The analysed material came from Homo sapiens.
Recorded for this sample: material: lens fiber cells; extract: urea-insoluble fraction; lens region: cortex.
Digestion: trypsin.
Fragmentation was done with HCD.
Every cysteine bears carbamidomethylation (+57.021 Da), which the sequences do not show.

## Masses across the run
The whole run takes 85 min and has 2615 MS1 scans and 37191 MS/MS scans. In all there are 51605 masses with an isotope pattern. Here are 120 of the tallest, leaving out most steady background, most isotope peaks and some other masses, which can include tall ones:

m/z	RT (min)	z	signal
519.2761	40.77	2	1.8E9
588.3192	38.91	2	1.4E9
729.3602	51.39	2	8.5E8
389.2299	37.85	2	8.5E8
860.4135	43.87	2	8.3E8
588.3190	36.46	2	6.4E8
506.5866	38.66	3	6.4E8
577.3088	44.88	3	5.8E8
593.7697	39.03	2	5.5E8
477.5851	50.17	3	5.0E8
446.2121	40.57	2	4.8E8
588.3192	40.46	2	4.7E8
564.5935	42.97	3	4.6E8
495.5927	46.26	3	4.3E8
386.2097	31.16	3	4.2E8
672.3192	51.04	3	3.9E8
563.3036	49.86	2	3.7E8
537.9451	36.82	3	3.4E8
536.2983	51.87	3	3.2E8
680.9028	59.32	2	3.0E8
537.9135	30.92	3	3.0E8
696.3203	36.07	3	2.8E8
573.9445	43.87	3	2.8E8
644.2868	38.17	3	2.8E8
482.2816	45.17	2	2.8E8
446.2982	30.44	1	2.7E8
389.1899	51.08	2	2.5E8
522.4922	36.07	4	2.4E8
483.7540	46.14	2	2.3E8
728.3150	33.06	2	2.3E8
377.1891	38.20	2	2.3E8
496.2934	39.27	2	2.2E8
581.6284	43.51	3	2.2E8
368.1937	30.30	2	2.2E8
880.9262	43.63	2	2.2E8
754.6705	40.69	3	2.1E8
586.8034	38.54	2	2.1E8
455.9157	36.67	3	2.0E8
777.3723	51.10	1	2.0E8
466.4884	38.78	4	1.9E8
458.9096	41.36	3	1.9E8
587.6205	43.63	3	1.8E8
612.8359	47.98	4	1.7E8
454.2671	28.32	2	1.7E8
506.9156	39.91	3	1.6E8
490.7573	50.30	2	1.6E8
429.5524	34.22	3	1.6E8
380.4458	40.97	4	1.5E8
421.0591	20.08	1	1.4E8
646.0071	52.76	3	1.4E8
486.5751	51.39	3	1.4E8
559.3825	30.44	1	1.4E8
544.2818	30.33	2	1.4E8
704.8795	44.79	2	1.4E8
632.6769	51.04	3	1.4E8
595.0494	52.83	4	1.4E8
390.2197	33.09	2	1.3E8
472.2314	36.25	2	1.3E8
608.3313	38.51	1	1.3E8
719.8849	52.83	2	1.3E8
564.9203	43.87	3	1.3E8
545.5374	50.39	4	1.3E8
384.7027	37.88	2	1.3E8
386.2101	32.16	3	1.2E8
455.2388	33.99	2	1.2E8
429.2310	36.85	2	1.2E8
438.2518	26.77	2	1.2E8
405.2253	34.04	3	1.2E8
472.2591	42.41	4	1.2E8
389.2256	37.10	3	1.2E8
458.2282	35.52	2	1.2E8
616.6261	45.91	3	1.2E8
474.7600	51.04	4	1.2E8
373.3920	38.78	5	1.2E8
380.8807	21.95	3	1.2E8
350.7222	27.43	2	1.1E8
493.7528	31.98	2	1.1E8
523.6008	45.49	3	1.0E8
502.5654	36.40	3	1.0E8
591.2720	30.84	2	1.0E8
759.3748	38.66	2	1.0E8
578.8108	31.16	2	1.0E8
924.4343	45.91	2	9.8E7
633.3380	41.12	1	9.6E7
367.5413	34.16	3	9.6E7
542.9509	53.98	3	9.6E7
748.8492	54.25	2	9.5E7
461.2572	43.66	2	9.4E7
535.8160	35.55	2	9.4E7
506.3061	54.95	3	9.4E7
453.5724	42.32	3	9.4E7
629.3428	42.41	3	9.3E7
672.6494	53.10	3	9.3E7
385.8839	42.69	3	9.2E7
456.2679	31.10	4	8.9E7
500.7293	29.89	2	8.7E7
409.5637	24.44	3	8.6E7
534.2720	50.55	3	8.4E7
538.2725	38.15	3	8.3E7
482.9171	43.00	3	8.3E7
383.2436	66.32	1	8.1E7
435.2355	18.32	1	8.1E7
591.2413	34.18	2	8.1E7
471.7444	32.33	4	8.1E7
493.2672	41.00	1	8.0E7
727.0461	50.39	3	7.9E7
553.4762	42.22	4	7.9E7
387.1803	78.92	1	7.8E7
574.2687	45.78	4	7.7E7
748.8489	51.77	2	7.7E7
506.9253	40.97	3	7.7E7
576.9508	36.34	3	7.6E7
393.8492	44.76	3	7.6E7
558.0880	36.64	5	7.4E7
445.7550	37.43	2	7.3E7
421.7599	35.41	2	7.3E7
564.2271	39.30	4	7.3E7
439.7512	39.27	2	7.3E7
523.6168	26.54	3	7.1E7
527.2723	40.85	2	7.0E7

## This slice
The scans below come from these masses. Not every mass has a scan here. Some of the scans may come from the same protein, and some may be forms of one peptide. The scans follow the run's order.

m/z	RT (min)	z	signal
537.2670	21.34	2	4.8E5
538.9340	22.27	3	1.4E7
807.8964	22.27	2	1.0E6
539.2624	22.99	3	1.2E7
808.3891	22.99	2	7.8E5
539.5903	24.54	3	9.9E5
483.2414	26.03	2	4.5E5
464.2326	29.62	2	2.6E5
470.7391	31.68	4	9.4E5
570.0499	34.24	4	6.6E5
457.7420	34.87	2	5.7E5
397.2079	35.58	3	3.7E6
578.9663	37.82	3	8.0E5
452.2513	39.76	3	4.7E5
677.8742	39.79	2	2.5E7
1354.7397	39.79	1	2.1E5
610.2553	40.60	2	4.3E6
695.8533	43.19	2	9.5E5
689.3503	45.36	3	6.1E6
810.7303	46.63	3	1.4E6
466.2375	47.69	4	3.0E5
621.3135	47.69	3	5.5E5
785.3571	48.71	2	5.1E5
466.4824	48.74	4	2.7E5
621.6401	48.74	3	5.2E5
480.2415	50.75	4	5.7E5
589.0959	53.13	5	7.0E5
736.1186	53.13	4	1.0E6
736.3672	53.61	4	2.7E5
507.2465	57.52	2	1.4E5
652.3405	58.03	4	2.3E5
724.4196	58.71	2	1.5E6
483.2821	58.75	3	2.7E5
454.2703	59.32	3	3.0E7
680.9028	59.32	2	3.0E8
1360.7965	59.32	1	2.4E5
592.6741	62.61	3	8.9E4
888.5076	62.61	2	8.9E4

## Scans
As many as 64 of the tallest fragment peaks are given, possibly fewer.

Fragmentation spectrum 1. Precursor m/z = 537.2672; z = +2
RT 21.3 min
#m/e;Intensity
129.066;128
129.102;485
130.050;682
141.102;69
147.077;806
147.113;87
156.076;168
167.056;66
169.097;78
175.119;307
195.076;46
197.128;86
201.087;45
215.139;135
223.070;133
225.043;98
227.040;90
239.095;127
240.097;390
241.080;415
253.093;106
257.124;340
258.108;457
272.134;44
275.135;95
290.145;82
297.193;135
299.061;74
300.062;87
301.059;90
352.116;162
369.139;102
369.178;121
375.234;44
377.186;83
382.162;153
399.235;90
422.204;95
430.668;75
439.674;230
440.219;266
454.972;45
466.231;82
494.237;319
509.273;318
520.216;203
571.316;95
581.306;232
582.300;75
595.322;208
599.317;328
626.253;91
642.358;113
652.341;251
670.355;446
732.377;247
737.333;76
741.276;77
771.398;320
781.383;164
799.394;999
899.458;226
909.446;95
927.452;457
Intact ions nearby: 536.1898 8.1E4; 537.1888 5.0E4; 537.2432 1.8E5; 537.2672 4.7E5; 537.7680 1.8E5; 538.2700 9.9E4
Interpretation: EIRAEAEQQ
Probability correct: 99%
Protein: Phakinin (BFSP2, Q13515)
Peak annotations: 799.394 [b7], 147.077 [y1], 130.050 [y1-NH3], 258.108 [y2-NH3], 927.452 [b8], 670.355 [b6], 257.124 [y2-H2O], 599.317 [b5], 771.398 [a7], 652.341 [b6-H2O], 581.306 [b5-H2O], 899.458 [a8], 781.383 [b7-H2O], 215.139 [a2], 129.066 [y1-H2O], 642.358 [a6], 275.135 [y2], 571.316 [a5], 909.446 [b8-H2O], 399.235 [b3], 201.087 [int AE]

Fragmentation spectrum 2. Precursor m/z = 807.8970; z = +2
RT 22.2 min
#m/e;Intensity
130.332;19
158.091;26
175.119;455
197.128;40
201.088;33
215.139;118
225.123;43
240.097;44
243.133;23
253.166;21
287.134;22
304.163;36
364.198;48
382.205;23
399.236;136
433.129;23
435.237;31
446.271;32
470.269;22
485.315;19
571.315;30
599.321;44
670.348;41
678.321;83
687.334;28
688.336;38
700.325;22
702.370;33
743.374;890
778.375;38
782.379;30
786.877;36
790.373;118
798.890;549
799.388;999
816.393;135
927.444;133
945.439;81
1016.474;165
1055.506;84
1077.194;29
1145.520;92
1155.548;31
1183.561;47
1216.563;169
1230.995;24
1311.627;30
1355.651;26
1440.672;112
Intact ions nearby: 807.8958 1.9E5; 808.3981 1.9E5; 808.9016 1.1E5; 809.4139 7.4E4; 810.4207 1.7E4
Compared with scan 1, the neutral mass is about 541.26 Da heavier. Recurring here: that scan's b3, b5, b6, b7 and b8. Shifted by that mass: scan 1's y1 to 688.336 (y5 here), y2 to 816.393 (y6 here).
Interpretation: EIRAEAEQQQQER
Probability correct: 99%
Protein: Phakinin (BFSP2, Q13515)
Peak annotations: 799.388 [b7], 743.374 [y12(2+)], 798.890 [prec-H2O(2+)], 175.119 [y1], 1216.563 [y10], 1016.474 [y8], 399.236 [b3], 816.393 [y6], 927.444 [b8], 215.139 [a2], 1440.672 [b12], 1145.520 [y9], 1055.506 [b9], 678.321 [y11-NH3(2+)], 945.439 [y7], 1183.561 [b10], 599.321 [b5], 225.123 [b2-H2O], 670.348 [b6], 688.336 [y5], 304.163 [y2], 201.088 [int AE], 1311.627 [b11], 782.379 [b7-NH3], 158.091 [y1-NH3], 1355.651 [y11-NH3], 243.133 [b2], 382.205 [b3-NH3], 287.134 [y2-NH3], 470.269 [b4]

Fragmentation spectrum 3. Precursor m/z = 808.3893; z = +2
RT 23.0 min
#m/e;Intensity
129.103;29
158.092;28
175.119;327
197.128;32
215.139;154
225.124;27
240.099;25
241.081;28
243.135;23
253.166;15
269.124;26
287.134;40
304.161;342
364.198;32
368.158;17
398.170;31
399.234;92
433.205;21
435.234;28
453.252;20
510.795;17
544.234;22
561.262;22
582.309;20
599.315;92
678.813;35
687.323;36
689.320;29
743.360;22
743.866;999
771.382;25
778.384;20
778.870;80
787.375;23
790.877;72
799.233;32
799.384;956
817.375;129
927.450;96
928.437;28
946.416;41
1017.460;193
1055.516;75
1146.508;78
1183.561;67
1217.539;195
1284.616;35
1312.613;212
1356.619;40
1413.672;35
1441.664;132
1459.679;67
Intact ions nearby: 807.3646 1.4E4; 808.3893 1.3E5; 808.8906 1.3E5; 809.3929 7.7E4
Relative to scan 2, this peptide measures about 0.98 Da heavier. Shared peaks include that scan's b3, b5, b7, b8, b9, b10, y1 and y2. Moved by the same mass: that scan's b11 to 1312.613, b12 to 1441.664, y5 to 689.320, y6 to 817.375, y7 to 946.416.
Interpretation: EIRAEAEQQQQ[+0.9840]ER
Probability correct: 99%
Protein: Phakinin (BFSP2, Q13515)
Peak annotations: 743.866 [y12(2+)], 799.384 [b7], 304.161 [y2], 175.119 [y1], 1312.613 [b11], 1217.539 [y10], 1017.460 [y8], 215.139 [a2], 1441.664 [b12], 817.375 [y6], 927.450 [b8], 399.234 [b3], 599.315 [b5], 1146.508 [y9], 1055.516 [b9], 1183.561 [b10], 946.416 [y7], 287.134 [y2-NH3], 1356.619 [y11-NH3], 687.323 [y11(2+)], 1284.616 [a11], 678.813 [y11-NH3(2+)], 689.320 [y5], 158.092 [y1-NH3], 225.124 [b2-H2O], 243.135 [b2], 561.262 [y4], 544.234 [y4-NH3], 433.205 [y3], 453.252 [b4-NH3]

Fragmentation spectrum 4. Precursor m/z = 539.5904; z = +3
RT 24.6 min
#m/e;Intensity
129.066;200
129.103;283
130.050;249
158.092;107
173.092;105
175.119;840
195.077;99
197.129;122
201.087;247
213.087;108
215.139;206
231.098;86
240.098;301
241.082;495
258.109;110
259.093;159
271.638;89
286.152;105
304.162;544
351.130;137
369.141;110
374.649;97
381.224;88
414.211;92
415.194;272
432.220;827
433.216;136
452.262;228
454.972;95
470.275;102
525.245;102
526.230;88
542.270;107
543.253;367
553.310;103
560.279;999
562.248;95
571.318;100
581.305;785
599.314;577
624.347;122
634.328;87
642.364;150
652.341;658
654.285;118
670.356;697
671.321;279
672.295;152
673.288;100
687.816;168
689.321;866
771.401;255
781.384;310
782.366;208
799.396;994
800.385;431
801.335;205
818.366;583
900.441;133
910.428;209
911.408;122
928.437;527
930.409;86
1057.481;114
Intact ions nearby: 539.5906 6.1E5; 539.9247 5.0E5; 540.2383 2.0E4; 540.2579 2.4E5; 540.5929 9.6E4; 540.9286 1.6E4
Relative to scan 3, the neutral mass is about 0.99 Da heavier. Recurring here: scan 3's b5, b7, y1, y2 and y5. Moved by the same mass, divided by the ion's charge: that scan's b8 to 928.437, y6 to 818.366, y11(2+) to 687.816.
Interpretation: EIRAEAEQ[+0.9840]Q[+0.9840]QQER
Probability correct: 99%
Protein: Phakinin (BFSP2, Q13515)
Peak annotations: 560.279 [y4], 799.396 [b7], 689.321 [y5], 175.119 [y1], 432.220 [y3], 581.305 [b5-H2O], 670.356 [b6], 652.341 [b6-H2O], 818.366 [y6], 599.314 [b5], 304.162 [y2], 928.437 [b8], 241.082 [int EQ[+0.9840]-H2O], 543.253 [y4-NH3], 781.384 [b7-H2O], 415.194 [y3-NH3], 771.401 [a7], 201.087 [int AE], 452.262 [b4-H2O], 910.428 [b8-H2O], 782.366 [b7-NH3], 215.139 [a2], 801.335 [y6-NH3], 687.816 [y11(2+)], 259.093 [int EQ[+0.9840]], 672.295 [y5-NH3], 900.441 [a8], 911.408 [b8-NH3], 1057.481 [b9], 258.109 [int Q[+0.9840]Q], 158.092 [y1-NH3], 542.270 [y4-H2O], 173.092 [int AE-CO], 286.152 [y2-H2O], 470.275 [b4], 571.318 [a5], 414.211 [y3-H2O], 271.638 [y4-H2O(2+)], 381.224 [b3-H2O], 231.098 [int EQ[+0.9840]-CO]

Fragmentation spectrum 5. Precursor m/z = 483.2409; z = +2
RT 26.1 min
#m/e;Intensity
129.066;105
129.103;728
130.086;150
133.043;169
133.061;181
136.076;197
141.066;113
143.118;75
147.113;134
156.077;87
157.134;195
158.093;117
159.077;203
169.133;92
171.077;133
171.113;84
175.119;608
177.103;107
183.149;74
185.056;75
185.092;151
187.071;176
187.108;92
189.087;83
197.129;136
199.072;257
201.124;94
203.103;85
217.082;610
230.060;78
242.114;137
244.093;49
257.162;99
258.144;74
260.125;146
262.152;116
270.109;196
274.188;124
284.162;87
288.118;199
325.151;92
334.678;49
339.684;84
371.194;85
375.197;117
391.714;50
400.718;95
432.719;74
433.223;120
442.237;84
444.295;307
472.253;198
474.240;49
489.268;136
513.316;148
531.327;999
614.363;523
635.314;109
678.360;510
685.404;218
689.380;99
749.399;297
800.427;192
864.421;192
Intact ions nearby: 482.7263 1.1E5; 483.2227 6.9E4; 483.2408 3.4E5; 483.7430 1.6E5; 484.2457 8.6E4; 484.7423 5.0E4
Interpretation: TN[+0.9840]AM[+15.9949]SGLVR
Probability correct: 99%
Protein: Phakinin (BFSP2, Q13515)
Peak annotations: 531.327 [y5], 217.082 [b2], 175.119 [y1], 614.363 [y6-CH4SO], 678.360 [y6], 444.295 [y4], 749.399 [y7], 199.072 [b2-H2O], 685.404 [y7-CH4SO], 159.077 [int N[+0.9840]A-CO], 288.118 [b3], 270.109 [b3-H2O], 800.427 [y8-CH4SO], 864.421 [y8], 187.071 [int N[+0.9840]A], 513.316 [y5-H2O], 260.125 [a3], 274.188 [y2], 375.197 [y7(2+)], 158.093 [y1-NH3], 257.162 [y2-NH3], 400.718 [y8-CH4SO(2+)], 339.684 [y6(2+)], 171.113 [int GL], 189.087 [a2], 143.118 [int GL-CO], 258.144 [int SGL], 432.719 [y8(2+)], 474.240 [prec-H2O(2+)]

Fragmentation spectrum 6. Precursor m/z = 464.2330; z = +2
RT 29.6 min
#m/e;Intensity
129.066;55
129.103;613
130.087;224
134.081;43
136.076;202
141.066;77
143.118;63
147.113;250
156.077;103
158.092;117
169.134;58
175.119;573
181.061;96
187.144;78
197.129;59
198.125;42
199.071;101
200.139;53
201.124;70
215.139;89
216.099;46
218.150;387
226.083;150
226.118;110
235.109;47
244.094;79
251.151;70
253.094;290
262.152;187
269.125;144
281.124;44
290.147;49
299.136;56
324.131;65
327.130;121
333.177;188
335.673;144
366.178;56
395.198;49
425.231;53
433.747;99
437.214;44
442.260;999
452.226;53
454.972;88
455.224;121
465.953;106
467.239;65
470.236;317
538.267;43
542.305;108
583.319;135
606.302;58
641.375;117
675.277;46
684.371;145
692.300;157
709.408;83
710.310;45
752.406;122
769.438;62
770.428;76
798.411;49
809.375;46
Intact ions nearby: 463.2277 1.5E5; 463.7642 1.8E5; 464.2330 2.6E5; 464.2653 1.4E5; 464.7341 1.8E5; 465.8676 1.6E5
Interpretation: ENTLHDAK
Probability correct: 99%
Protein: Phakinin (BFSP2, Q13515)
Peak annotations: 129.103 [y1-H2O], 218.150 [y2], 470.236 [y4], 147.113 [y1], 130.087 [y1-NH3], 333.177 [y3], 692.300 [b6-H2O], 226.083 [b2-H2O], 684.371 [y6], 583.319 [y5], 455.224 [prec-H2O(2+)], 327.130 [b3-H2O], 244.094 [b2], 201.124 [y2-NH3], 324.131 [int HDA], 366.178 [int LHD], 200.139 [y2-H2O], 452.226 [y4-H2O], 798.411 [y7], 216.099 [a2], 710.310 [b6], 437.214 [int LHDA]

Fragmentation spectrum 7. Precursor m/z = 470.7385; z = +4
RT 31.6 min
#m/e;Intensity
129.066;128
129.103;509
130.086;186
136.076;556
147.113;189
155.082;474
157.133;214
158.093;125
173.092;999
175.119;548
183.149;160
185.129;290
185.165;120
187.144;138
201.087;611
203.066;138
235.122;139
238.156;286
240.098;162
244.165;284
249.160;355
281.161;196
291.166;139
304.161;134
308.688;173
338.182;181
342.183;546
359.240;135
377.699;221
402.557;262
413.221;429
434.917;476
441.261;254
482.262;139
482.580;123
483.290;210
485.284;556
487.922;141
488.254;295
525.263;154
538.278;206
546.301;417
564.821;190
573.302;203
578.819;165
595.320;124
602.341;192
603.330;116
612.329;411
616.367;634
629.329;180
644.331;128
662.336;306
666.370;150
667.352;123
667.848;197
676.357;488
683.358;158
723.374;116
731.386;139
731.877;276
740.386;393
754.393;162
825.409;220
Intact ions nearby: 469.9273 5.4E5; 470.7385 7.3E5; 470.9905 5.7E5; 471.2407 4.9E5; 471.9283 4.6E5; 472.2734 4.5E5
Interpretation: AEAEQQQ[+0.9840]Q[+0.9840]ERAHLLAR
Probability correct: 80%
Other contenders: none of these (confidence 20%)
Protein: Phakinin (BFSP2, Q13515), if the peptide is right
Peak annotations: 173.092 [a2], 201.087 [b2], 175.119 [y1], 676.357 [y11(2+)], 612.329 [y10(2+)], 740.386 [y12(2+)], 731.877 [y12-NH3(2+)], 483.290 [y8(2+)], 667.848 [y11-NH3(2+)], 731.386 [y12-H2O(2+)], 359.240 [y3], 158.093 [y1-NH3], 667.352 [y11-H2O(2+)], 603.330 [y10-H2O(2+)]

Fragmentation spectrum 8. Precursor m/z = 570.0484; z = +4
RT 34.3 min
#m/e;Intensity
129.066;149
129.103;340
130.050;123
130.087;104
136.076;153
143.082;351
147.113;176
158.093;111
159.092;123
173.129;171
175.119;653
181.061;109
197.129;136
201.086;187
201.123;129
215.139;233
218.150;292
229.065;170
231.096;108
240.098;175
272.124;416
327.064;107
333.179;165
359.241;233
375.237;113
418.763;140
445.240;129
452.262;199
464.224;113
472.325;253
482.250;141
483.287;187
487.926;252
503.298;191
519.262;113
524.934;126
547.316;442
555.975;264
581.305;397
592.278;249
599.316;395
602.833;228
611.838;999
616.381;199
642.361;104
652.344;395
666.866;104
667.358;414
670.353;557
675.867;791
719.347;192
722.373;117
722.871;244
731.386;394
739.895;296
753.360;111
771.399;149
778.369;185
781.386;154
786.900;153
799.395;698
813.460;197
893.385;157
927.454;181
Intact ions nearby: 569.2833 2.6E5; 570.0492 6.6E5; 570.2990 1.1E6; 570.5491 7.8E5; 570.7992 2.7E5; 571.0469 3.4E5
Compared with scan 4, the neutral mass is about 660.42 Da heavier. Recurring here: that scan's b5, b6, b7 and y1.
Interpretation: EIRAEAEQQQ[+0.9840]QERAHLLAR
Probability correct: 95%
Protein: Phakinin (BFSP2, Q13515)
Peak annotations: 611.838 [y10(2+)], 675.867 [y11(2+)], 799.395 [b7], 175.119 [y1], 670.353 [b6], 547.316 [y9(2+)], 272.124 [int AEA], 667.358 [y11-NH3(2+)], 581.305 [b5-H2O], 652.344 [b6-H2O], 599.316 [b5], 731.386 [y12-NH3(2+)], 739.895 [y12(2+)], 472.325 [y4], 215.139 [a2], 359.241 [y3], 602.833 [y10-H2O(2+)], 452.262 [b4-H2O], 201.086 [int AE], 483.287 [y8(2+)], 927.454 [b8], 781.386 [b7-H2O], 771.399 [a7], 418.763 [y7(2+)], 158.093 [y1-NH3], 642.361 [a6], 666.866 [y11-H2O(2+)]

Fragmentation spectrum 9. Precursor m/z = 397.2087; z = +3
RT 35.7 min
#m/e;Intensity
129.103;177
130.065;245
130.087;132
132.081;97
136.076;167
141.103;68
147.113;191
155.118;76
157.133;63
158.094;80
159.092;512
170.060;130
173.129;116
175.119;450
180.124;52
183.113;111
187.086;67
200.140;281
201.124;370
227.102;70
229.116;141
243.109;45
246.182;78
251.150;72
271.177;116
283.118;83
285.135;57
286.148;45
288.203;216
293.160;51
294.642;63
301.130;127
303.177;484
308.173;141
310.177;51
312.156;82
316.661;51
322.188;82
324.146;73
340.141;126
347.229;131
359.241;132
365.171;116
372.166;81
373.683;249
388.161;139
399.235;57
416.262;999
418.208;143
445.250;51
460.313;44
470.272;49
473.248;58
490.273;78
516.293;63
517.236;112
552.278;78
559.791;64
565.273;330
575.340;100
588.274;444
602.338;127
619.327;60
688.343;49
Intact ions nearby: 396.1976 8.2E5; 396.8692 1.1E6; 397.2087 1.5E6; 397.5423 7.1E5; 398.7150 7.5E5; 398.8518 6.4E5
Interpretation: ATRSGN[+0.9840]WGALR
Probability correct: 98%
Protein: Phakinin (BFSP2, Q13515)
Peak annotations: 416.262 [y4], 159.092 [immonium W], 175.119 [y1], 588.274 [b6], 288.203 [y2], 359.241 [y3], 602.338 [y5], 271.177 [y2-NH3], 158.094 [y1-NH3], 559.791 [y10(2+)], 294.642 [b6(2+)], 473.248 [b5], 399.235 [y4-NH3], 180.124 [y3(2+)], 445.250 [a5], 293.160 [y5-NH3(2+)]

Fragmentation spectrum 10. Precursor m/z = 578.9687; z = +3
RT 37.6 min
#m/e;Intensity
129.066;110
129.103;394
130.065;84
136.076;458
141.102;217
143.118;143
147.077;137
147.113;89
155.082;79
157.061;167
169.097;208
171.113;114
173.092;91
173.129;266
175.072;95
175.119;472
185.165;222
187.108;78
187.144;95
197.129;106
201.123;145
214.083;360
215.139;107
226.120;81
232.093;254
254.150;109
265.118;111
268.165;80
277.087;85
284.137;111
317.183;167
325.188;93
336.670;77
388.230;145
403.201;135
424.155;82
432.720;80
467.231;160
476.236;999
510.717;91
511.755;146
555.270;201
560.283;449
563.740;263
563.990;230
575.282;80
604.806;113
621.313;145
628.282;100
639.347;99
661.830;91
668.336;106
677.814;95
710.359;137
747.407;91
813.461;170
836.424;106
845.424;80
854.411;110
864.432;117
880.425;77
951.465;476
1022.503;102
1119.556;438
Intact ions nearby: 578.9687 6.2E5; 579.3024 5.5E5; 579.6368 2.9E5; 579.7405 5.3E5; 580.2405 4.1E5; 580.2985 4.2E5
Interpretation: SSGLATVPAPGLERDHGA
Probability correct: 99%
Protein: Phakinin (BFSP2, Q13515)
Peak annotations: 476.236 [y9(2+)], 951.465 [y9], 560.283 [y11(2+)], 1119.556 [y11], 214.083 [b3-H2O], 232.093 [b3], 555.270 [y5], 157.061 [b2-H2O], 467.231 [y9-H2O(2+)], 511.755 [y10(2+)], 147.077 [y2], 284.137 [y3], 854.411 [y8], 129.066 [y2-H2O], 668.336 [int PGLERD], 1022.503 [y10], 175.072 [b2], 226.120 [int APG], 268.165 [int VPA]

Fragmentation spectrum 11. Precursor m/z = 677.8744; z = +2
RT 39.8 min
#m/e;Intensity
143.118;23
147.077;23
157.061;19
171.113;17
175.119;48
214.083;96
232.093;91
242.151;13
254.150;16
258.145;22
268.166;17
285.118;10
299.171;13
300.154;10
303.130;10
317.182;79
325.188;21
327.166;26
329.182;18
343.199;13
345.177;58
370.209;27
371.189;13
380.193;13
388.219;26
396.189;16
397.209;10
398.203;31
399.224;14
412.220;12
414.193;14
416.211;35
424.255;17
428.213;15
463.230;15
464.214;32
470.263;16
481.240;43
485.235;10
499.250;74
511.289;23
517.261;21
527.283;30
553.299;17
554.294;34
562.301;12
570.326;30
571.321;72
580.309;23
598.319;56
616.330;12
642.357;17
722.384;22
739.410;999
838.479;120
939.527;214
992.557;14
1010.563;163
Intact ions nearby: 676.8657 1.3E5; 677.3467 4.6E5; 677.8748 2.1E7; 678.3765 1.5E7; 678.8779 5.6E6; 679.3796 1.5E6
Relative to scan 10, the neutral mass is about 380.15 Da lighter. Shared peaks include scan 10's b3. Moved by the same mass, divided by the ion's charge: scan 10's y5 to 175.119 (y1 here), y9 to 571.321 (y5 here), y10 to 642.357 (y6 here), y11 to 739.410 (y7 here), y11(2+) to 370.209 (y7(2+) here).
Interpretation: SSGLATVPAPGLER
Probability correct: 99%
Protein: Phakinin (BFSP2, Q13515)
Peak annotations: 739.410 [y7], 939.527 [y9], 1010.563 [y10], 838.479 [y8], 214.083 [b3-H2O], 232.093 [b3], 317.182 [a4], 499.250 [b6-H2O], 571.321 [y5], 345.177 [b4], 598.319 [b7-H2O], 175.119 [y1], 416.211 [b5], 554.294 [y5-NH3], 398.203 [b5-H2O], 370.209 [y7(2+)], 327.166 [b4-H2O], 388.219 [a5], 147.077 [a2], 143.118 [int GL-CO], 722.384 [y7-NH3], 258.145 [int SGL], 517.261 [b6], 157.061 [b2-H2O], 329.182 [int SGLA], 642.357 [y6], 268.166 [int VPA], 171.113 [int GL], 470.263 [y9(2+)], 992.557 [y10-H2O], 343.199 [int GLAT], 242.151 [int GLA], 616.330 [b7], 300.154 [int GLE], 397.209 [int PGLE]

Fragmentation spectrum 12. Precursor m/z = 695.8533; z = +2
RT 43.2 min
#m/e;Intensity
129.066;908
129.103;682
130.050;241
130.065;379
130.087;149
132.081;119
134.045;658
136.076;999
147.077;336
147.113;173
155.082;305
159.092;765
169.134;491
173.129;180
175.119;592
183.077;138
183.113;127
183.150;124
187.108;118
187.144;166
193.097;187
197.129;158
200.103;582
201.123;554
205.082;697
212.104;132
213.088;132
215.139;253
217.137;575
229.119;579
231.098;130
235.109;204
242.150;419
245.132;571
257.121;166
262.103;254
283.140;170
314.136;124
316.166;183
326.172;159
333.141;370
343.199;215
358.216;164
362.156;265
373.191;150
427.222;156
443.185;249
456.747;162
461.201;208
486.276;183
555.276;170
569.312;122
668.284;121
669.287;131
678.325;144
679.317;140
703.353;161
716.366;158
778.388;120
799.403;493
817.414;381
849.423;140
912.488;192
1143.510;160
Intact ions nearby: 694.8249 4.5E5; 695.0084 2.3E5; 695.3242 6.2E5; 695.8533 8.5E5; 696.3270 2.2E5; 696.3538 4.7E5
Interpretation: LMLQTETIQAGAD
Probability correct: 99%
Protein: Phakinin (BFSP2, Q13515)
Peak annotations: 205.082 [y2], 134.045 [y1], 200.103 [int AGA], 217.137 [a2], 245.132 [b2], 799.403 [b7-H2O], 817.414 [b7], 333.141 [y4], 262.103 [y3], 443.185 [y5-H2O], 343.199 [int LQT], 461.201 [y5], 912.488 [b8-H2O], 486.276 [b4], 358.216 [b3], 716.366 [b6], 373.191 [int MLQ], 569.312 [b5-H2O]

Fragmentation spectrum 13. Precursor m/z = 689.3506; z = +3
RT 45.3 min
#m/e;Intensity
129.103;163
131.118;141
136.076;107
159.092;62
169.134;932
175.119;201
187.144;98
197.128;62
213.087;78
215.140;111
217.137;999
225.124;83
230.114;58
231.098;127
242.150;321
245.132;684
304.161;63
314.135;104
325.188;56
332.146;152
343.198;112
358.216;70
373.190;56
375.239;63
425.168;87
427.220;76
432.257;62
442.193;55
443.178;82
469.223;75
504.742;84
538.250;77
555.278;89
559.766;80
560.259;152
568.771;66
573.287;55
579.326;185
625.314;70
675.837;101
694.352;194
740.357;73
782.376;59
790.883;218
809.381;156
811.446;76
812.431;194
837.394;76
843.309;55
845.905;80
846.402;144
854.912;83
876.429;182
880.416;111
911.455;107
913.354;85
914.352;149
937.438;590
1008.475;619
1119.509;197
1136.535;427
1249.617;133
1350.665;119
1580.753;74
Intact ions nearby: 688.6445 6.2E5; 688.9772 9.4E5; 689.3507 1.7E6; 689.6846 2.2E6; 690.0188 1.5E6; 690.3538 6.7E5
Against scan 12, this peptide measures about 675.34 Da heavier. The peaks in common include scan 12's b2 and b3. Shifted by that mass: scan 12's y1 to 809.381 (y6 here), y2 to 880.416 (y7 here), y3 to 937.438 (y8 here), y4 to 1008.475 (y9 here), y5 to 1136.535 (y10 here).
Interpretation: LMLQTETIQAGADDFKER
Probability correct: 99%
Protein: Phakinin (BFSP2, Q13515)
Peak annotations: 217.137 [a2], 245.132 [b2], 1008.475 [y9], 937.438 [y8], 1136.535 [y10], 242.150 [int LQ], 790.883 [y14(2+)], 175.119 [y1], 1119.509 [y10-NH3], 694.352 [y5], 579.326 [y4], 809.381 [y6], 560.259 [y10-NH3(2+)], 332.146 [int TET], 846.402 [y15-NH3(2+)], 1249.617 [y11], 231.098 [int TE], 1350.665 [y12], 343.198 [int LQT], 215.140 [int TI], 880.416 [y7], 911.455 [y16(2+)], 314.135 [int TET-H2O], 675.837 [y12(2+)], 187.144 [int TI-CO], 504.742 [y9(2+)], 854.912 [y15(2+)], 559.766 [y10-H2O(2+)], 845.905 [y15-H2O(2+)], 213.087 [int TE-H2O], 469.223 [y8(2+)], 1580.753 [y14], 740.357 [y13(2+)], 358.216 [b3], 625.314 [y11(2+)], 568.771 [y10(2+)], 304.161 [y2], 197.128 [int TI-H2O], 432.257 [y3], 782.376 [y14-NH3(2+)], 230.114 [int QT], 325.188 [int LQT-H2O], 373.190 [int MLQ]

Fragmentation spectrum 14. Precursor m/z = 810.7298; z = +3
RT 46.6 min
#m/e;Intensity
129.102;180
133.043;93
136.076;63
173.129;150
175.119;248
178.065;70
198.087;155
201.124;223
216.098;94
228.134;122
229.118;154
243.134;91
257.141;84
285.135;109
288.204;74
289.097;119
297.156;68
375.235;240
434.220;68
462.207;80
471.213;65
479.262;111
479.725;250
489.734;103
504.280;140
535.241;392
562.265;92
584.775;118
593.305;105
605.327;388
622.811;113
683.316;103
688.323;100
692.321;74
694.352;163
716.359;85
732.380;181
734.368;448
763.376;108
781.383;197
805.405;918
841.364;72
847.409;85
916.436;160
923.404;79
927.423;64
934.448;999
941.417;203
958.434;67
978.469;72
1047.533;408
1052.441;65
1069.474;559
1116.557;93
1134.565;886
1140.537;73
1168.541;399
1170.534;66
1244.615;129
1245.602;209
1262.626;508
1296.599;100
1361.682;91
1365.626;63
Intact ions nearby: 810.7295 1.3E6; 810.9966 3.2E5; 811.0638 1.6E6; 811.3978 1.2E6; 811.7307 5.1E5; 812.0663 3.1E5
Interpretation: VELHNTSCQVQSLQ[+0.9840]AETESLR
Probability correct: 99%
Protein: Phakinin (BFSP2, Q13515)
Peak annotations: 934.448 [y8], 805.405 [y7], 1134.565 [y10], 1069.474 [b9], 1262.626 [y11], 734.368 [y6], 1047.533 [y9], 1168.541 [b10], 535.241 [b9(2+)], 605.327 [y5], 175.119 [y1], 375.235 [y3], 201.124 [a2], 1245.602 [y11-NH3], 941.417 [b8], 781.383 [b7], 694.352 [b6], 916.436 [y8-H2O], 198.087 [int NT-H2O], 229.118 [b2], 504.280 [y4], 1244.615 [y11-H2O], 228.134 [int QV], 289.097 [int CQ], 584.775 [b10(2+)], 622.811 [y11-H2O(2+)], 479.262 [b4], 763.376 [b7-H2O], 593.305 [b5], 683.316 [b12-H2O(2+)], 1296.599 [b11], 216.098 [int NT], 1116.557 [y10-H2O], 133.043 [immonium C(cam)], 243.134 [int EL], 1361.682 [y12], 716.359 [y6-H2O], 462.207 [b8-H2O(2+)], 923.404 [b8-H2O], 692.321 [b12(2+)], 288.204 [y2], 297.156 [b5(2+)], 1052.441 [b9-NH3], 471.213 [b8(2+)], 1365.626 [b12-H2O]

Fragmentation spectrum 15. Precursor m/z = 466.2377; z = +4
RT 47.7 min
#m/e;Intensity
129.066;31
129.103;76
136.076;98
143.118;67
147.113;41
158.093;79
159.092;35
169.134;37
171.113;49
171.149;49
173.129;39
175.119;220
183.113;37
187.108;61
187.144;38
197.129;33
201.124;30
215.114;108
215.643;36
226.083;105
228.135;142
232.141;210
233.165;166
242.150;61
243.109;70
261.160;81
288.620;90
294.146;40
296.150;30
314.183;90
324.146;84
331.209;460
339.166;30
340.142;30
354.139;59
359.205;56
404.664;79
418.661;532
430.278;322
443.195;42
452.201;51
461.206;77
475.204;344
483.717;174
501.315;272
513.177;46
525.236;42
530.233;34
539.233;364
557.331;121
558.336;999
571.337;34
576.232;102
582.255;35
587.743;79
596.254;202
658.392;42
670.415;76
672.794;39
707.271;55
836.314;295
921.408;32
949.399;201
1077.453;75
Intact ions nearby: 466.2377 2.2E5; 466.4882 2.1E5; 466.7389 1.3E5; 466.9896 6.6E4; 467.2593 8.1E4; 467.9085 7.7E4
Interpretation: HWHDMELQNLGAVVGR
Probability correct: 99%
Protein: Phakinin (BFSP2, Q13515)
Peak annotations: 558.336 [y6], 418.661 [b6(2+)], 331.209 [y3], 539.233 [b8(2+)], 475.204 [b7(2+)], 430.278 [y4], 836.314 [b6], 501.315 [y5], 175.119 [y1], 232.141 [y2], 596.254 [b9(2+)], 949.399 [b7], 228.135 [int NL], 215.114 [y2-NH3], 576.232 [b4], 314.183 [y3-NH3], 288.620 [b4(2+)], 324.146 [b2], 587.743 [b9-NH3(2+)], 158.093 [y1-NH3], 461.206 [b3], 1077.453 [b8], 243.109 [int QN], 143.118 [int LG-CO], 242.150 [int LQ], 354.139 [b5(2+)], 707.271 [b5], 171.113 [int LG], 513.177 [int HDME], 443.195 [b3-H2O], 672.794 [b11-NH3(2+)], 215.643 [y4(2+)], 159.092 [immonium W], 530.233 [b8-H2O(2+)], 921.408 [a7], 129.066 [int GA], 296.150 [a2]

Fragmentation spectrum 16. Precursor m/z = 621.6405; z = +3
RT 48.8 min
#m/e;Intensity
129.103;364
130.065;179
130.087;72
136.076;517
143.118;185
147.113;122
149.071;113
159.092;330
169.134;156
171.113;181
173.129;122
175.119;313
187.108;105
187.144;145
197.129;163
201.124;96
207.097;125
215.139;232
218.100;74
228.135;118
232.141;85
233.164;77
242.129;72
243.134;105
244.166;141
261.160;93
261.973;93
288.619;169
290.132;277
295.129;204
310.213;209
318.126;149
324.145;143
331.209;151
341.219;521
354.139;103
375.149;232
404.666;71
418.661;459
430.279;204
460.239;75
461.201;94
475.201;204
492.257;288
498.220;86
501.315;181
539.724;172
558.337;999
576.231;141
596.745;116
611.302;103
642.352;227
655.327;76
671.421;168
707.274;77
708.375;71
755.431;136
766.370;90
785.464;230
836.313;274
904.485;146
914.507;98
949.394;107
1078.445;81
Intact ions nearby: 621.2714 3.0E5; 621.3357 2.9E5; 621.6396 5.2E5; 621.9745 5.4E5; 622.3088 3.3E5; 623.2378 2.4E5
Relative to scan 15, the neutral mass is about 0.98 Da heavier. Shared peaks include that scan's b7, b7(2+), y1, y2, y3, y4, y5 and y6. Moved by the same mass, divided by the ion's charge: scan 15's b8 to 1078.445, b8(2+) to 539.724, b9(2+) to 596.745.
Interpretation: HWHDMELQ[+0.9840]NLGAVVGR
Probability correct: 99%
Protein: Phakinin (BFSP2, Q13515)
Peak annotations: 558.337 [y6], 341.219 [int LGAV], 418.661 [b6(2+)], 159.092 [immonium W], 175.119 [y1], 836.313 [b6], 215.139 [int EL-CO], 785.464 [y8], 475.201 [b7(2+)], 430.279 [y4], 143.118 [int LG-CO], 171.113 [int LG], 501.315 [y5], 539.724 [b8(2+)], 288.619 [b4(2+)], 671.421 [y7], 331.209 [y3], 324.145 [b2], 576.231 [b4], 228.135 [int NL], 596.745 [b9(2+)], 949.394 [b7], 243.134 [int EL], 354.139 [b5(2+)], 914.507 [y9], 461.201 [b3], 232.141 [y2], 1078.445 [b8], 707.274 [b5]

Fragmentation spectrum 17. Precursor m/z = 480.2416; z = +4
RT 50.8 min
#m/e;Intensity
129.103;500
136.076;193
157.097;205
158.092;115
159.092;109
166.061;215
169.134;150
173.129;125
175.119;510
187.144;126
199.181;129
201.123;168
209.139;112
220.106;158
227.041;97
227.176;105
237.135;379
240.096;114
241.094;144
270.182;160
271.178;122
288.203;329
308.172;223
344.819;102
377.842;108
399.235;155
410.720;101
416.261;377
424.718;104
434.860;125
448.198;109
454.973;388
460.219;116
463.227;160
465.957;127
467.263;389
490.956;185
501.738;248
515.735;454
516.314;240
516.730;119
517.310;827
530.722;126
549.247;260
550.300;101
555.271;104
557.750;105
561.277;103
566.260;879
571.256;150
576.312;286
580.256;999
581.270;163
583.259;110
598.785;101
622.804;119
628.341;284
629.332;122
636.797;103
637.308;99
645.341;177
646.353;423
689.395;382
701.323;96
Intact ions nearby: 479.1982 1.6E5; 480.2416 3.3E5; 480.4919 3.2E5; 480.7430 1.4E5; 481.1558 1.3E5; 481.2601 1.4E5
Interpretation: VHALEQVSQELETQLR with a calcium ion in place of two protons (+37.947 Da) (unlocalised)
Probability correct: 90%
Protein: Phakinin (BFSP2, Q13515)
Peak annotations: 580.256 [b10(2+)], 517.310 [y4], 175.119 [y1], 515.735 [b9(2+)], 646.353 [y5], 237.135 [b2], 416.261 [y3], 288.203 [y2], 628.341 [y5-H2O], 308.172 [b3], 399.235 [y3-NH3], 571.256 [b10-H2O(2+)], 271.178 [y2-NH3], 629.332 [y5-NH3], 158.092 [y1-NH3], 209.139 [a2], 636.797 [b11(2+)], 701.323 [b12(2+)]

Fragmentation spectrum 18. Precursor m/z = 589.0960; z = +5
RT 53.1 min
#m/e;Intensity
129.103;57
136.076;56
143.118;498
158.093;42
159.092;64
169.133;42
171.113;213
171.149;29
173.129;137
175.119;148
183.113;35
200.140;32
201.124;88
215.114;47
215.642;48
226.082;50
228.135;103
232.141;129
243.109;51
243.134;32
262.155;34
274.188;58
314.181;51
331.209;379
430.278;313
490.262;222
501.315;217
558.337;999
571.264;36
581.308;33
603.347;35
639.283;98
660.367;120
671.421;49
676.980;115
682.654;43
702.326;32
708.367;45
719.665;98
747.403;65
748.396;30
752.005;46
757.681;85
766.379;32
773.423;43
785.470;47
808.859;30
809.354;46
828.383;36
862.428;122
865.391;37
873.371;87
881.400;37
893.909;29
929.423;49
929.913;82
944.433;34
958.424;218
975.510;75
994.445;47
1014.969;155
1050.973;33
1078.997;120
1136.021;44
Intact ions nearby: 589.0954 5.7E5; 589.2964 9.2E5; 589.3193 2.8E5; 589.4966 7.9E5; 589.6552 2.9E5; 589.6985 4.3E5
Compared with scan 16, this peptide measures about 1078.54 Da heavier. Shared peaks include that scan's y1, y2, y3, y4, y5, y6, y7 and y8. Moved by the same mass, divided by the ion's charge: scan 16's b8(2+) to 1078.997 (b18(2+) here), b9(2+) to 1136.021 (b19(2+) here).
Interpretation: GLEN[+0.9840]TLHDAKHWHDMELQNLGAVVGR
Probability correct: 90%
Protein: Phakinin (BFSP2, Q13515)
Peak annotations: 558.337 [y6], 143.118 [a2], 331.209 [y3], 430.278 [y4], 958.424 [b16(2+)], 501.315 [y5], 171.113 [b2], 1014.969 [b17(2+)], 175.119 [y1], 232.141 [y2], 1078.997 [b18(2+)], 676.980 [b17(3+)], 228.135 [int NL], 639.283 [b16(3+)], 719.665 [b18(3+)], 757.681 [b19(3+)], 159.092 [immonium W], 243.109 [int QN], 314.181 [y3-NH3], 671.421 [y7], 215.642 [y4(2+)], 215.114 [y2-NH3], 785.470 [y8], 1136.021 [b19(2+)], 158.093 [y1-NH3], 881.400 [b8], 828.383 [b14(2+)], 766.379 [b7], 243.134 [int LE], 200.140 [int AK], 893.909 [b15(2+)]

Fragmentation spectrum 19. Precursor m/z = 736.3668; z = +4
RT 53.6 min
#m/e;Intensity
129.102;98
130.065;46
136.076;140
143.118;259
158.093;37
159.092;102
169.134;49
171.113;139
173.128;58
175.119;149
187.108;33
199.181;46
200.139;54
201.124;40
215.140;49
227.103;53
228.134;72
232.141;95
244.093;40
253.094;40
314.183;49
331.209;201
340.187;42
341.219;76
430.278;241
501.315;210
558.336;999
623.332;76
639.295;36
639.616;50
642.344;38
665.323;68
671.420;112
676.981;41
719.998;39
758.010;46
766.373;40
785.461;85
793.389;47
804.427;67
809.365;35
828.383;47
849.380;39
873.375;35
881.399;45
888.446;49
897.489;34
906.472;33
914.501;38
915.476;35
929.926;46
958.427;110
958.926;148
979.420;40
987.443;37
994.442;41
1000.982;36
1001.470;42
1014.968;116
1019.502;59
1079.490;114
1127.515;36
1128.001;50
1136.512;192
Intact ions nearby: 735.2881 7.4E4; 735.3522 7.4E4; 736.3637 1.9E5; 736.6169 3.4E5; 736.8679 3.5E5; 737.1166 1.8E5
Against scan 18, the neutral mass is about 0.99 Da heavier. The peaks in common include scan 18's y1, y2, y3, y4, y5, y6, y7 and y8. Moved by the same mass, divided by the ion's charge: that scan's b18(2+) to 1079.490, b18(3+) to 719.998, b19(2+) to 1136.512, b19(3+) to 758.010.
Interpretation: GLEN[+0.9840]TLHDAKHWHDMELQ[+0.9840]NLGAVVGR
Probability correct: 80%
Other contenders: GLEN[+0.9840]TLHDAKHWHDMELQNLGAVVGR with an M+1 precursor (confidence 10%)
Protein: Phakinin (BFSP2, Q13515)
Peak annotations for the first candidate: 558.336 [y6], 143.118 [a2], 430.278 [y4], 501.315 [y5], 331.209 [y3], 1136.512 [b19(2+)], 175.119 [y1], 958.926 [b16(2+) isotope], 171.113 [b2], 1014.968 [b17(2+)], 1079.490 [b18(2+)], 671.420 [y7], 958.427 [b16(2+)], 159.092 [immonium W], 232.141 [y2], 785.461 [y8], 341.219 [int LGAV], 228.134 [int NL], 200.139 [int AK], 1128.001 [b19-NH3(2+)], 314.183 [y3-NH3], 215.140 [int TL], 828.383 [b14(2+)], 758.010 [b19(3+)], 881.399 [b8], 676.981 [b17(3+)], 244.093 [int Q[+0.9840]N], 253.094 [int HD], 766.373 [b7], 719.998 [b18(3+)], 914.501 [y9], 158.093 [y1-NH3], 1127.515 [b19-H2O(2+)], 897.489 [y9-NH3]

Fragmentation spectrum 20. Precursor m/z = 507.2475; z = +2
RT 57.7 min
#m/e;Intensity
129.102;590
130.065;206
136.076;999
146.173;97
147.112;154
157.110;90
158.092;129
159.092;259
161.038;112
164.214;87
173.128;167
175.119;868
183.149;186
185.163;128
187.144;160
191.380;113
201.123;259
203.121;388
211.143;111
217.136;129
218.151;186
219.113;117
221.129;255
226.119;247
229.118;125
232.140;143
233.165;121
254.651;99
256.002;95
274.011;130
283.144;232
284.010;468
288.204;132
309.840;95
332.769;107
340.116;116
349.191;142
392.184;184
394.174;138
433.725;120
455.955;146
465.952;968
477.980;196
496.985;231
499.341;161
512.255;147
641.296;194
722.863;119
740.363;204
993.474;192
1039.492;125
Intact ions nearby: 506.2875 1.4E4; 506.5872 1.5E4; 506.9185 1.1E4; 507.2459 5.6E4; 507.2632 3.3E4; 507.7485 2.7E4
Interpretation: CLVEYMAK
Probability correct: 95%
Protein: Phakinin (BFSP2, Q13515)
Peak annotations: 136.076 [immonium Y], 129.102 [y1-H2O], 201.123 [y2-NH3], 740.363 [y6], 641.296 [y5], 218.151 [y2], 392.184 [int VEY], 147.112 [y1], 512.255 [y4], 349.191 [y3]

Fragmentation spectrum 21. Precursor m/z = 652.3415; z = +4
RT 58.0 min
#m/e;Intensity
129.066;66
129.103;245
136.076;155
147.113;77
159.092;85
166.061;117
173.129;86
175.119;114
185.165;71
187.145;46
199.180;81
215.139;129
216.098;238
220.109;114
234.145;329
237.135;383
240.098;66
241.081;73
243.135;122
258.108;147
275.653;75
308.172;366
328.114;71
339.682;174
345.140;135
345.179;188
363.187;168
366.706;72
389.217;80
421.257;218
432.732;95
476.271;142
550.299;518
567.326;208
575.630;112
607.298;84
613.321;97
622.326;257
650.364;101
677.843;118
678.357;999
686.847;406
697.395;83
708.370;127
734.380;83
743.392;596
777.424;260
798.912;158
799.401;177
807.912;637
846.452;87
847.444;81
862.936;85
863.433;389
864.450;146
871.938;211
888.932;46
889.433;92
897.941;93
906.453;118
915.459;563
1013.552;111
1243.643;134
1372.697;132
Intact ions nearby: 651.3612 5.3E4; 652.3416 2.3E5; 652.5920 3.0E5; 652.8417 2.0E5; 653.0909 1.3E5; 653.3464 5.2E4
Interpretation: VHALEQVSQELETQ[+0.9840]LRMHLESK
Probability correct: 95%
Protein: Phakinin (BFSP2, Q13515)
Peak annotations: 678.357 [b6], 807.912 [y13(2+)], 743.392 [y12(2+)], 915.459 [y15(2+)], 550.299 [b5], 686.847 [y11(2+)], 863.433 [y14-NH3(2+)], 237.135 [b2], 308.172 [b3], 234.145 [y2], 777.424 [b7], 622.326 [y10(2+)], 129.103 [y1-H2O], 216.098 [int SQ], 421.257 [b4], 871.938 [y14(2+)], 345.179 [y3-H2O], 799.401 [y13-NH3(2+)], 339.682 [b6(2+)], 363.187 [y3], 798.912 [y13-H2O(2+)], 258.108 [int EQ], 864.450 [b8], 476.271 [y4], 345.140 [int SQE], 1243.643 [y10], 1372.697 [y11], 215.139 [int LE-CO], 243.135 [int LE], 906.453 [y15-H2O(2+)], 677.843 [y11-H2O(2+)], 1013.552 [y8], 650.364 [a6], 432.732 [b8(2+)], 846.452 [b8-H2O], 862.936 [y14-H2O(2+)], 734.380 [y12-H2O(2+)], 389.217 [b7(2+)], 147.113 [y1], 275.653 [b5(2+)], 240.098 [int EQ-H2O]

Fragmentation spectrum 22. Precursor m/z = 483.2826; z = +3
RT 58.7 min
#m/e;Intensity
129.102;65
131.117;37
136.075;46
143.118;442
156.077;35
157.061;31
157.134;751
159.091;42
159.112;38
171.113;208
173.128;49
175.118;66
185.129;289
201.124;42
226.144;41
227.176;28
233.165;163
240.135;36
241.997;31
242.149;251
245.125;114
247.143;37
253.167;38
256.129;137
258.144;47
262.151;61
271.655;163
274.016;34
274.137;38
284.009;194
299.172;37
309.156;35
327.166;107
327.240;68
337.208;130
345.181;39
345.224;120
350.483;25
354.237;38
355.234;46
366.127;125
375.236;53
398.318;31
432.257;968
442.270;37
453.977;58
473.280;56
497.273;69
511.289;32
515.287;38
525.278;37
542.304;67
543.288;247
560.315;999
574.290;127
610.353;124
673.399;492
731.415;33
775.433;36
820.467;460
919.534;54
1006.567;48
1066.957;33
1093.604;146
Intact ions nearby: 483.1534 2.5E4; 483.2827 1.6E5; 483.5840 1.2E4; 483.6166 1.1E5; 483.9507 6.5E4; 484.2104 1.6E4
Interpretation: ALGISSVFLQGLRS
Probability correct: 99%
Protein: Phakinin (BFSP2, Q13515)
Peak annotations: 560.315 [y5], 432.257 [y4], 157.134 [a2], 673.399 [y6], 820.467 [y7], 143.118 [int LG-CO], 185.129 [b2], 242.149 [b3], 543.288 [y5-NH3], 171.113 [int LG], 271.655 [y5-H2O(2+)], 1093.604 [y10], 337.208 [y6(2+)], 610.353 [b7-H2O], 245.125 [y2-NH3], 327.240 [a4], 542.304 [y5-H2O], 262.151 [y2], 919.534 [y8], 375.236 [y3], 173.128 [int IS-CO], 1006.567 [y9], 258.144 [int GIS], 355.234 [b4], 201.124 [int IS], 247.143 [int VF], 299.172 [int LQG], 442.270 [b5], 240.135 [int GIS-H2O], 775.433 [b8], 511.289 [b6-H2O]

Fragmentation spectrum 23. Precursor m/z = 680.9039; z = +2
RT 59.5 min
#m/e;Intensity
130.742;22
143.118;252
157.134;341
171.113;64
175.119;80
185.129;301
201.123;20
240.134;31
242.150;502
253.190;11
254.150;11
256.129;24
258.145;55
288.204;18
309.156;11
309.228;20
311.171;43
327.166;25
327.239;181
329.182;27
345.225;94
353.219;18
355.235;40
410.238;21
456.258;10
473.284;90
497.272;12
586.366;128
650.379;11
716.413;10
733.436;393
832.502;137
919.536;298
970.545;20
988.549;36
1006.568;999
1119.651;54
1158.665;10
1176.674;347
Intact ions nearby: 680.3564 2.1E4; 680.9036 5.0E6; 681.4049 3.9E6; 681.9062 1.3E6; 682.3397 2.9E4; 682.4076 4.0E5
Relative to scan 22, the neutral mass is about 87.03 Da lighter. The peaks in common include that scan's b2, b3 and b4. Shifted by that mass: that scan's y2 to 175.119 (y1 here), y3 to 288.204 (y2 here), y4 to 345.225 (y3 here), y5 to 473.284 (y4 here), y6 to 586.366 (y5 here).
Interpretation: ALGISSVFLQGLR
Probability correct: 99%
Protein: Phakinin (BFSP2, Q13515)
Peak annotations: 1006.568 [y9], 242.150 [b3], 733.436 [y6], 1176.674 [y11], 157.134 [a2], 185.129 [b2], 919.536 [y8], 143.118 [int LG-CO], 327.239 [a4], 832.502 [y7], 586.366 [y5], 345.225 [y3], 473.284 [y4], 175.119 [y1], 171.113 [int LG], 258.145 [int GIS], 1119.651 [y10], 355.235 [b4], 988.549 [y9-H2O], 240.134 [int GIS-H2O], 201.123 [int IS], 288.204 [y2], 1158.665 [y11-H2O], 716.413 [y6-NH3], 456.258 [y4-NH3]

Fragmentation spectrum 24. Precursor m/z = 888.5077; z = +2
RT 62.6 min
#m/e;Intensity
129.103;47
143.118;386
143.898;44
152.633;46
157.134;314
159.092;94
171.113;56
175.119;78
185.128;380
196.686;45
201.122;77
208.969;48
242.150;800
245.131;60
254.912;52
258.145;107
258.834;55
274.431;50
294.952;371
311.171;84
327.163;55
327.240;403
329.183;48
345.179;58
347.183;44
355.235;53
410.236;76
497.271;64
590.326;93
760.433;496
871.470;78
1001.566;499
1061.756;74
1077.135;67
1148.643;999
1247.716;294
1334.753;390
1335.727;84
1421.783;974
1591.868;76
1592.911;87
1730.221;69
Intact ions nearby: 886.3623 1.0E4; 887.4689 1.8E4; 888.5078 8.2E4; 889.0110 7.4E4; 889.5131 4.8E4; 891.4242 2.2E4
Relative to scan 22, the neutral mass is about 328.17 Da heavier. The peaks in common include that scan's b2, b3 and b4. Shifted by that mass: that scan's y2 to 590.326 (y6 here), y4 to 760.433 (y8 here), y6 to 1001.566 (y10 here), y7 to 1148.643 (y11 here), y8 to 1247.716 (y12 here).
Interpretation: ALGISSVFLQGLRSSGLA
Probability correct: 99%
Protein: Phakinin (BFSP2, Q13515)
Peak annotations: 1148.643 [y11], 1421.783 [y14], 242.150 [b3], 1001.566 [y10], 760.433 [y8], 327.240 [a4], 1334.753 [y13], 143.118 [int LG-CO], 185.128 [b2], 157.134 [a2], 1247.716 [y12], 258.145 [int GIS], 590.326 [y6], 871.470 [y9-NH3], 201.122 [int IS], 1591.868 [y16], 345.179 [int GISS], 171.113 [int LG], 355.235 [b4], 329.183 [y4-H2O]

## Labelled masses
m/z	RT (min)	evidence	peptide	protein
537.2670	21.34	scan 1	EIRAEAEQQ	BFSP2
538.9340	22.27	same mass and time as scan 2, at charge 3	EIRAEAEQQQQER	BFSP2
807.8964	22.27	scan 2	EIRAEAEQQQQER	BFSP2
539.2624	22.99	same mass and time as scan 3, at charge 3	EIRAEAEQQQQ[+0.9840]ER	BFSP2
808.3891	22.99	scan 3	EIRAEAEQQQQ[+0.9840]ER	BFSP2
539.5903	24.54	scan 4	EIRAEAEQ[+0.9840]Q[+0.9840]QQER	BFSP2
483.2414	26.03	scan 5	TN[+0.9840]AM[+15.9949]SGLVR	BFSP2
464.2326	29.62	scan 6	ENTLHDAK	BFSP2
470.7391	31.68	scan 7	AEAEQQQ[+0.9840]Q[+0.9840]ERAHLLAR (uncertain)	BFSP2, if the peptide is right
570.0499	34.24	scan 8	EIRAEAEQQQ[+0.9840]QERAHLLAR	BFSP2
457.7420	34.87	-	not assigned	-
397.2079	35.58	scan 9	ATRSGN[+0.9840]WGALR	BFSP2
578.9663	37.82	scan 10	SSGLATVPAPGLERDHGA	BFSP2
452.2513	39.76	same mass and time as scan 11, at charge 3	SSGLATVPAPGLER	BFSP2
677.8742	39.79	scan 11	SSGLATVPAPGLER	BFSP2
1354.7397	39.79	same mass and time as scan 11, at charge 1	SSGLATVPAPGLER	BFSP2
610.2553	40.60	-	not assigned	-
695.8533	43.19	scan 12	LMLQTETIQAGAD	BFSP2
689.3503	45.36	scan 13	LMLQTETIQAGADDFKER	BFSP2
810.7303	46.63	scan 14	VELHNTSCQVQSLQ[+0.9840]AETESLR	BFSP2
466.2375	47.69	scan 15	HWHDMELQNLGAVVGR	BFSP2
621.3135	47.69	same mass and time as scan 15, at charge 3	HWHDMELQNLGAVVGR	BFSP2
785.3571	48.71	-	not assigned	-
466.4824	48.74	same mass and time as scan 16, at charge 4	HWHDMELQ[+0.9840]NLGAVVGR	BFSP2
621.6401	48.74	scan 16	HWHDMELQ[+0.9840]NLGAVVGR	BFSP2
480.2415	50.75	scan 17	VHALEQVSQELETQLR + a calcium ion in place of two protons (+37.947 Da) (site open)	BFSP2
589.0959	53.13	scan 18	GLEN[+0.9840]TLHDAKHWHDMELQNLGAVVGR	BFSP2
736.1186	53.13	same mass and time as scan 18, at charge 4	GLEN[+0.9840]TLHDAKHWHDMELQNLGAVVGR	BFSP2
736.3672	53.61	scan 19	GLEN[+0.9840]TLHDAKHWHDMELQ[+0.9840]NLGAVVGR (uncertain)	BFSP2
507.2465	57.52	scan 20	CLVEYMAK	BFSP2
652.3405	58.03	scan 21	VHALEQVSQELETQ[+0.9840]LRMHLESK	BFSP2
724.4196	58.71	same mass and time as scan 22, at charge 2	ALGISSVFLQGLRS	BFSP2
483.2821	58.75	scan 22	ALGISSVFLQGLRS	BFSP2
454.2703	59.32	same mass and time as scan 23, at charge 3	ALGISSVFLQGLR	BFSP2
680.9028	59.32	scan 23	ALGISSVFLQGLR	BFSP2
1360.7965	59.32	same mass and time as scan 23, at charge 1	ALGISSVFLQGLR	BFSP2
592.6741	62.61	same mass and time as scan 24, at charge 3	ALGISSVFLQGLRSSGLA	BFSP2
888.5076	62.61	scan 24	ALGISSVFLQGLRSSGLA	BFSP2

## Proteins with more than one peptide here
- Scans 1, 2, 3, 4, 5, 6, 8, 9, 10, 11, 12, 13, 14, 15, 16, 17, 18, 19, 20, 21, 22, 23 and 24: 19 peptides of Phakinin (BFSP2, Q13515). These scans cover residues 44-52, 77-107, 114-154, 174-191, 319-339, 344-369 and 376-394 of its 415 residues. Scan 7 may belong here too.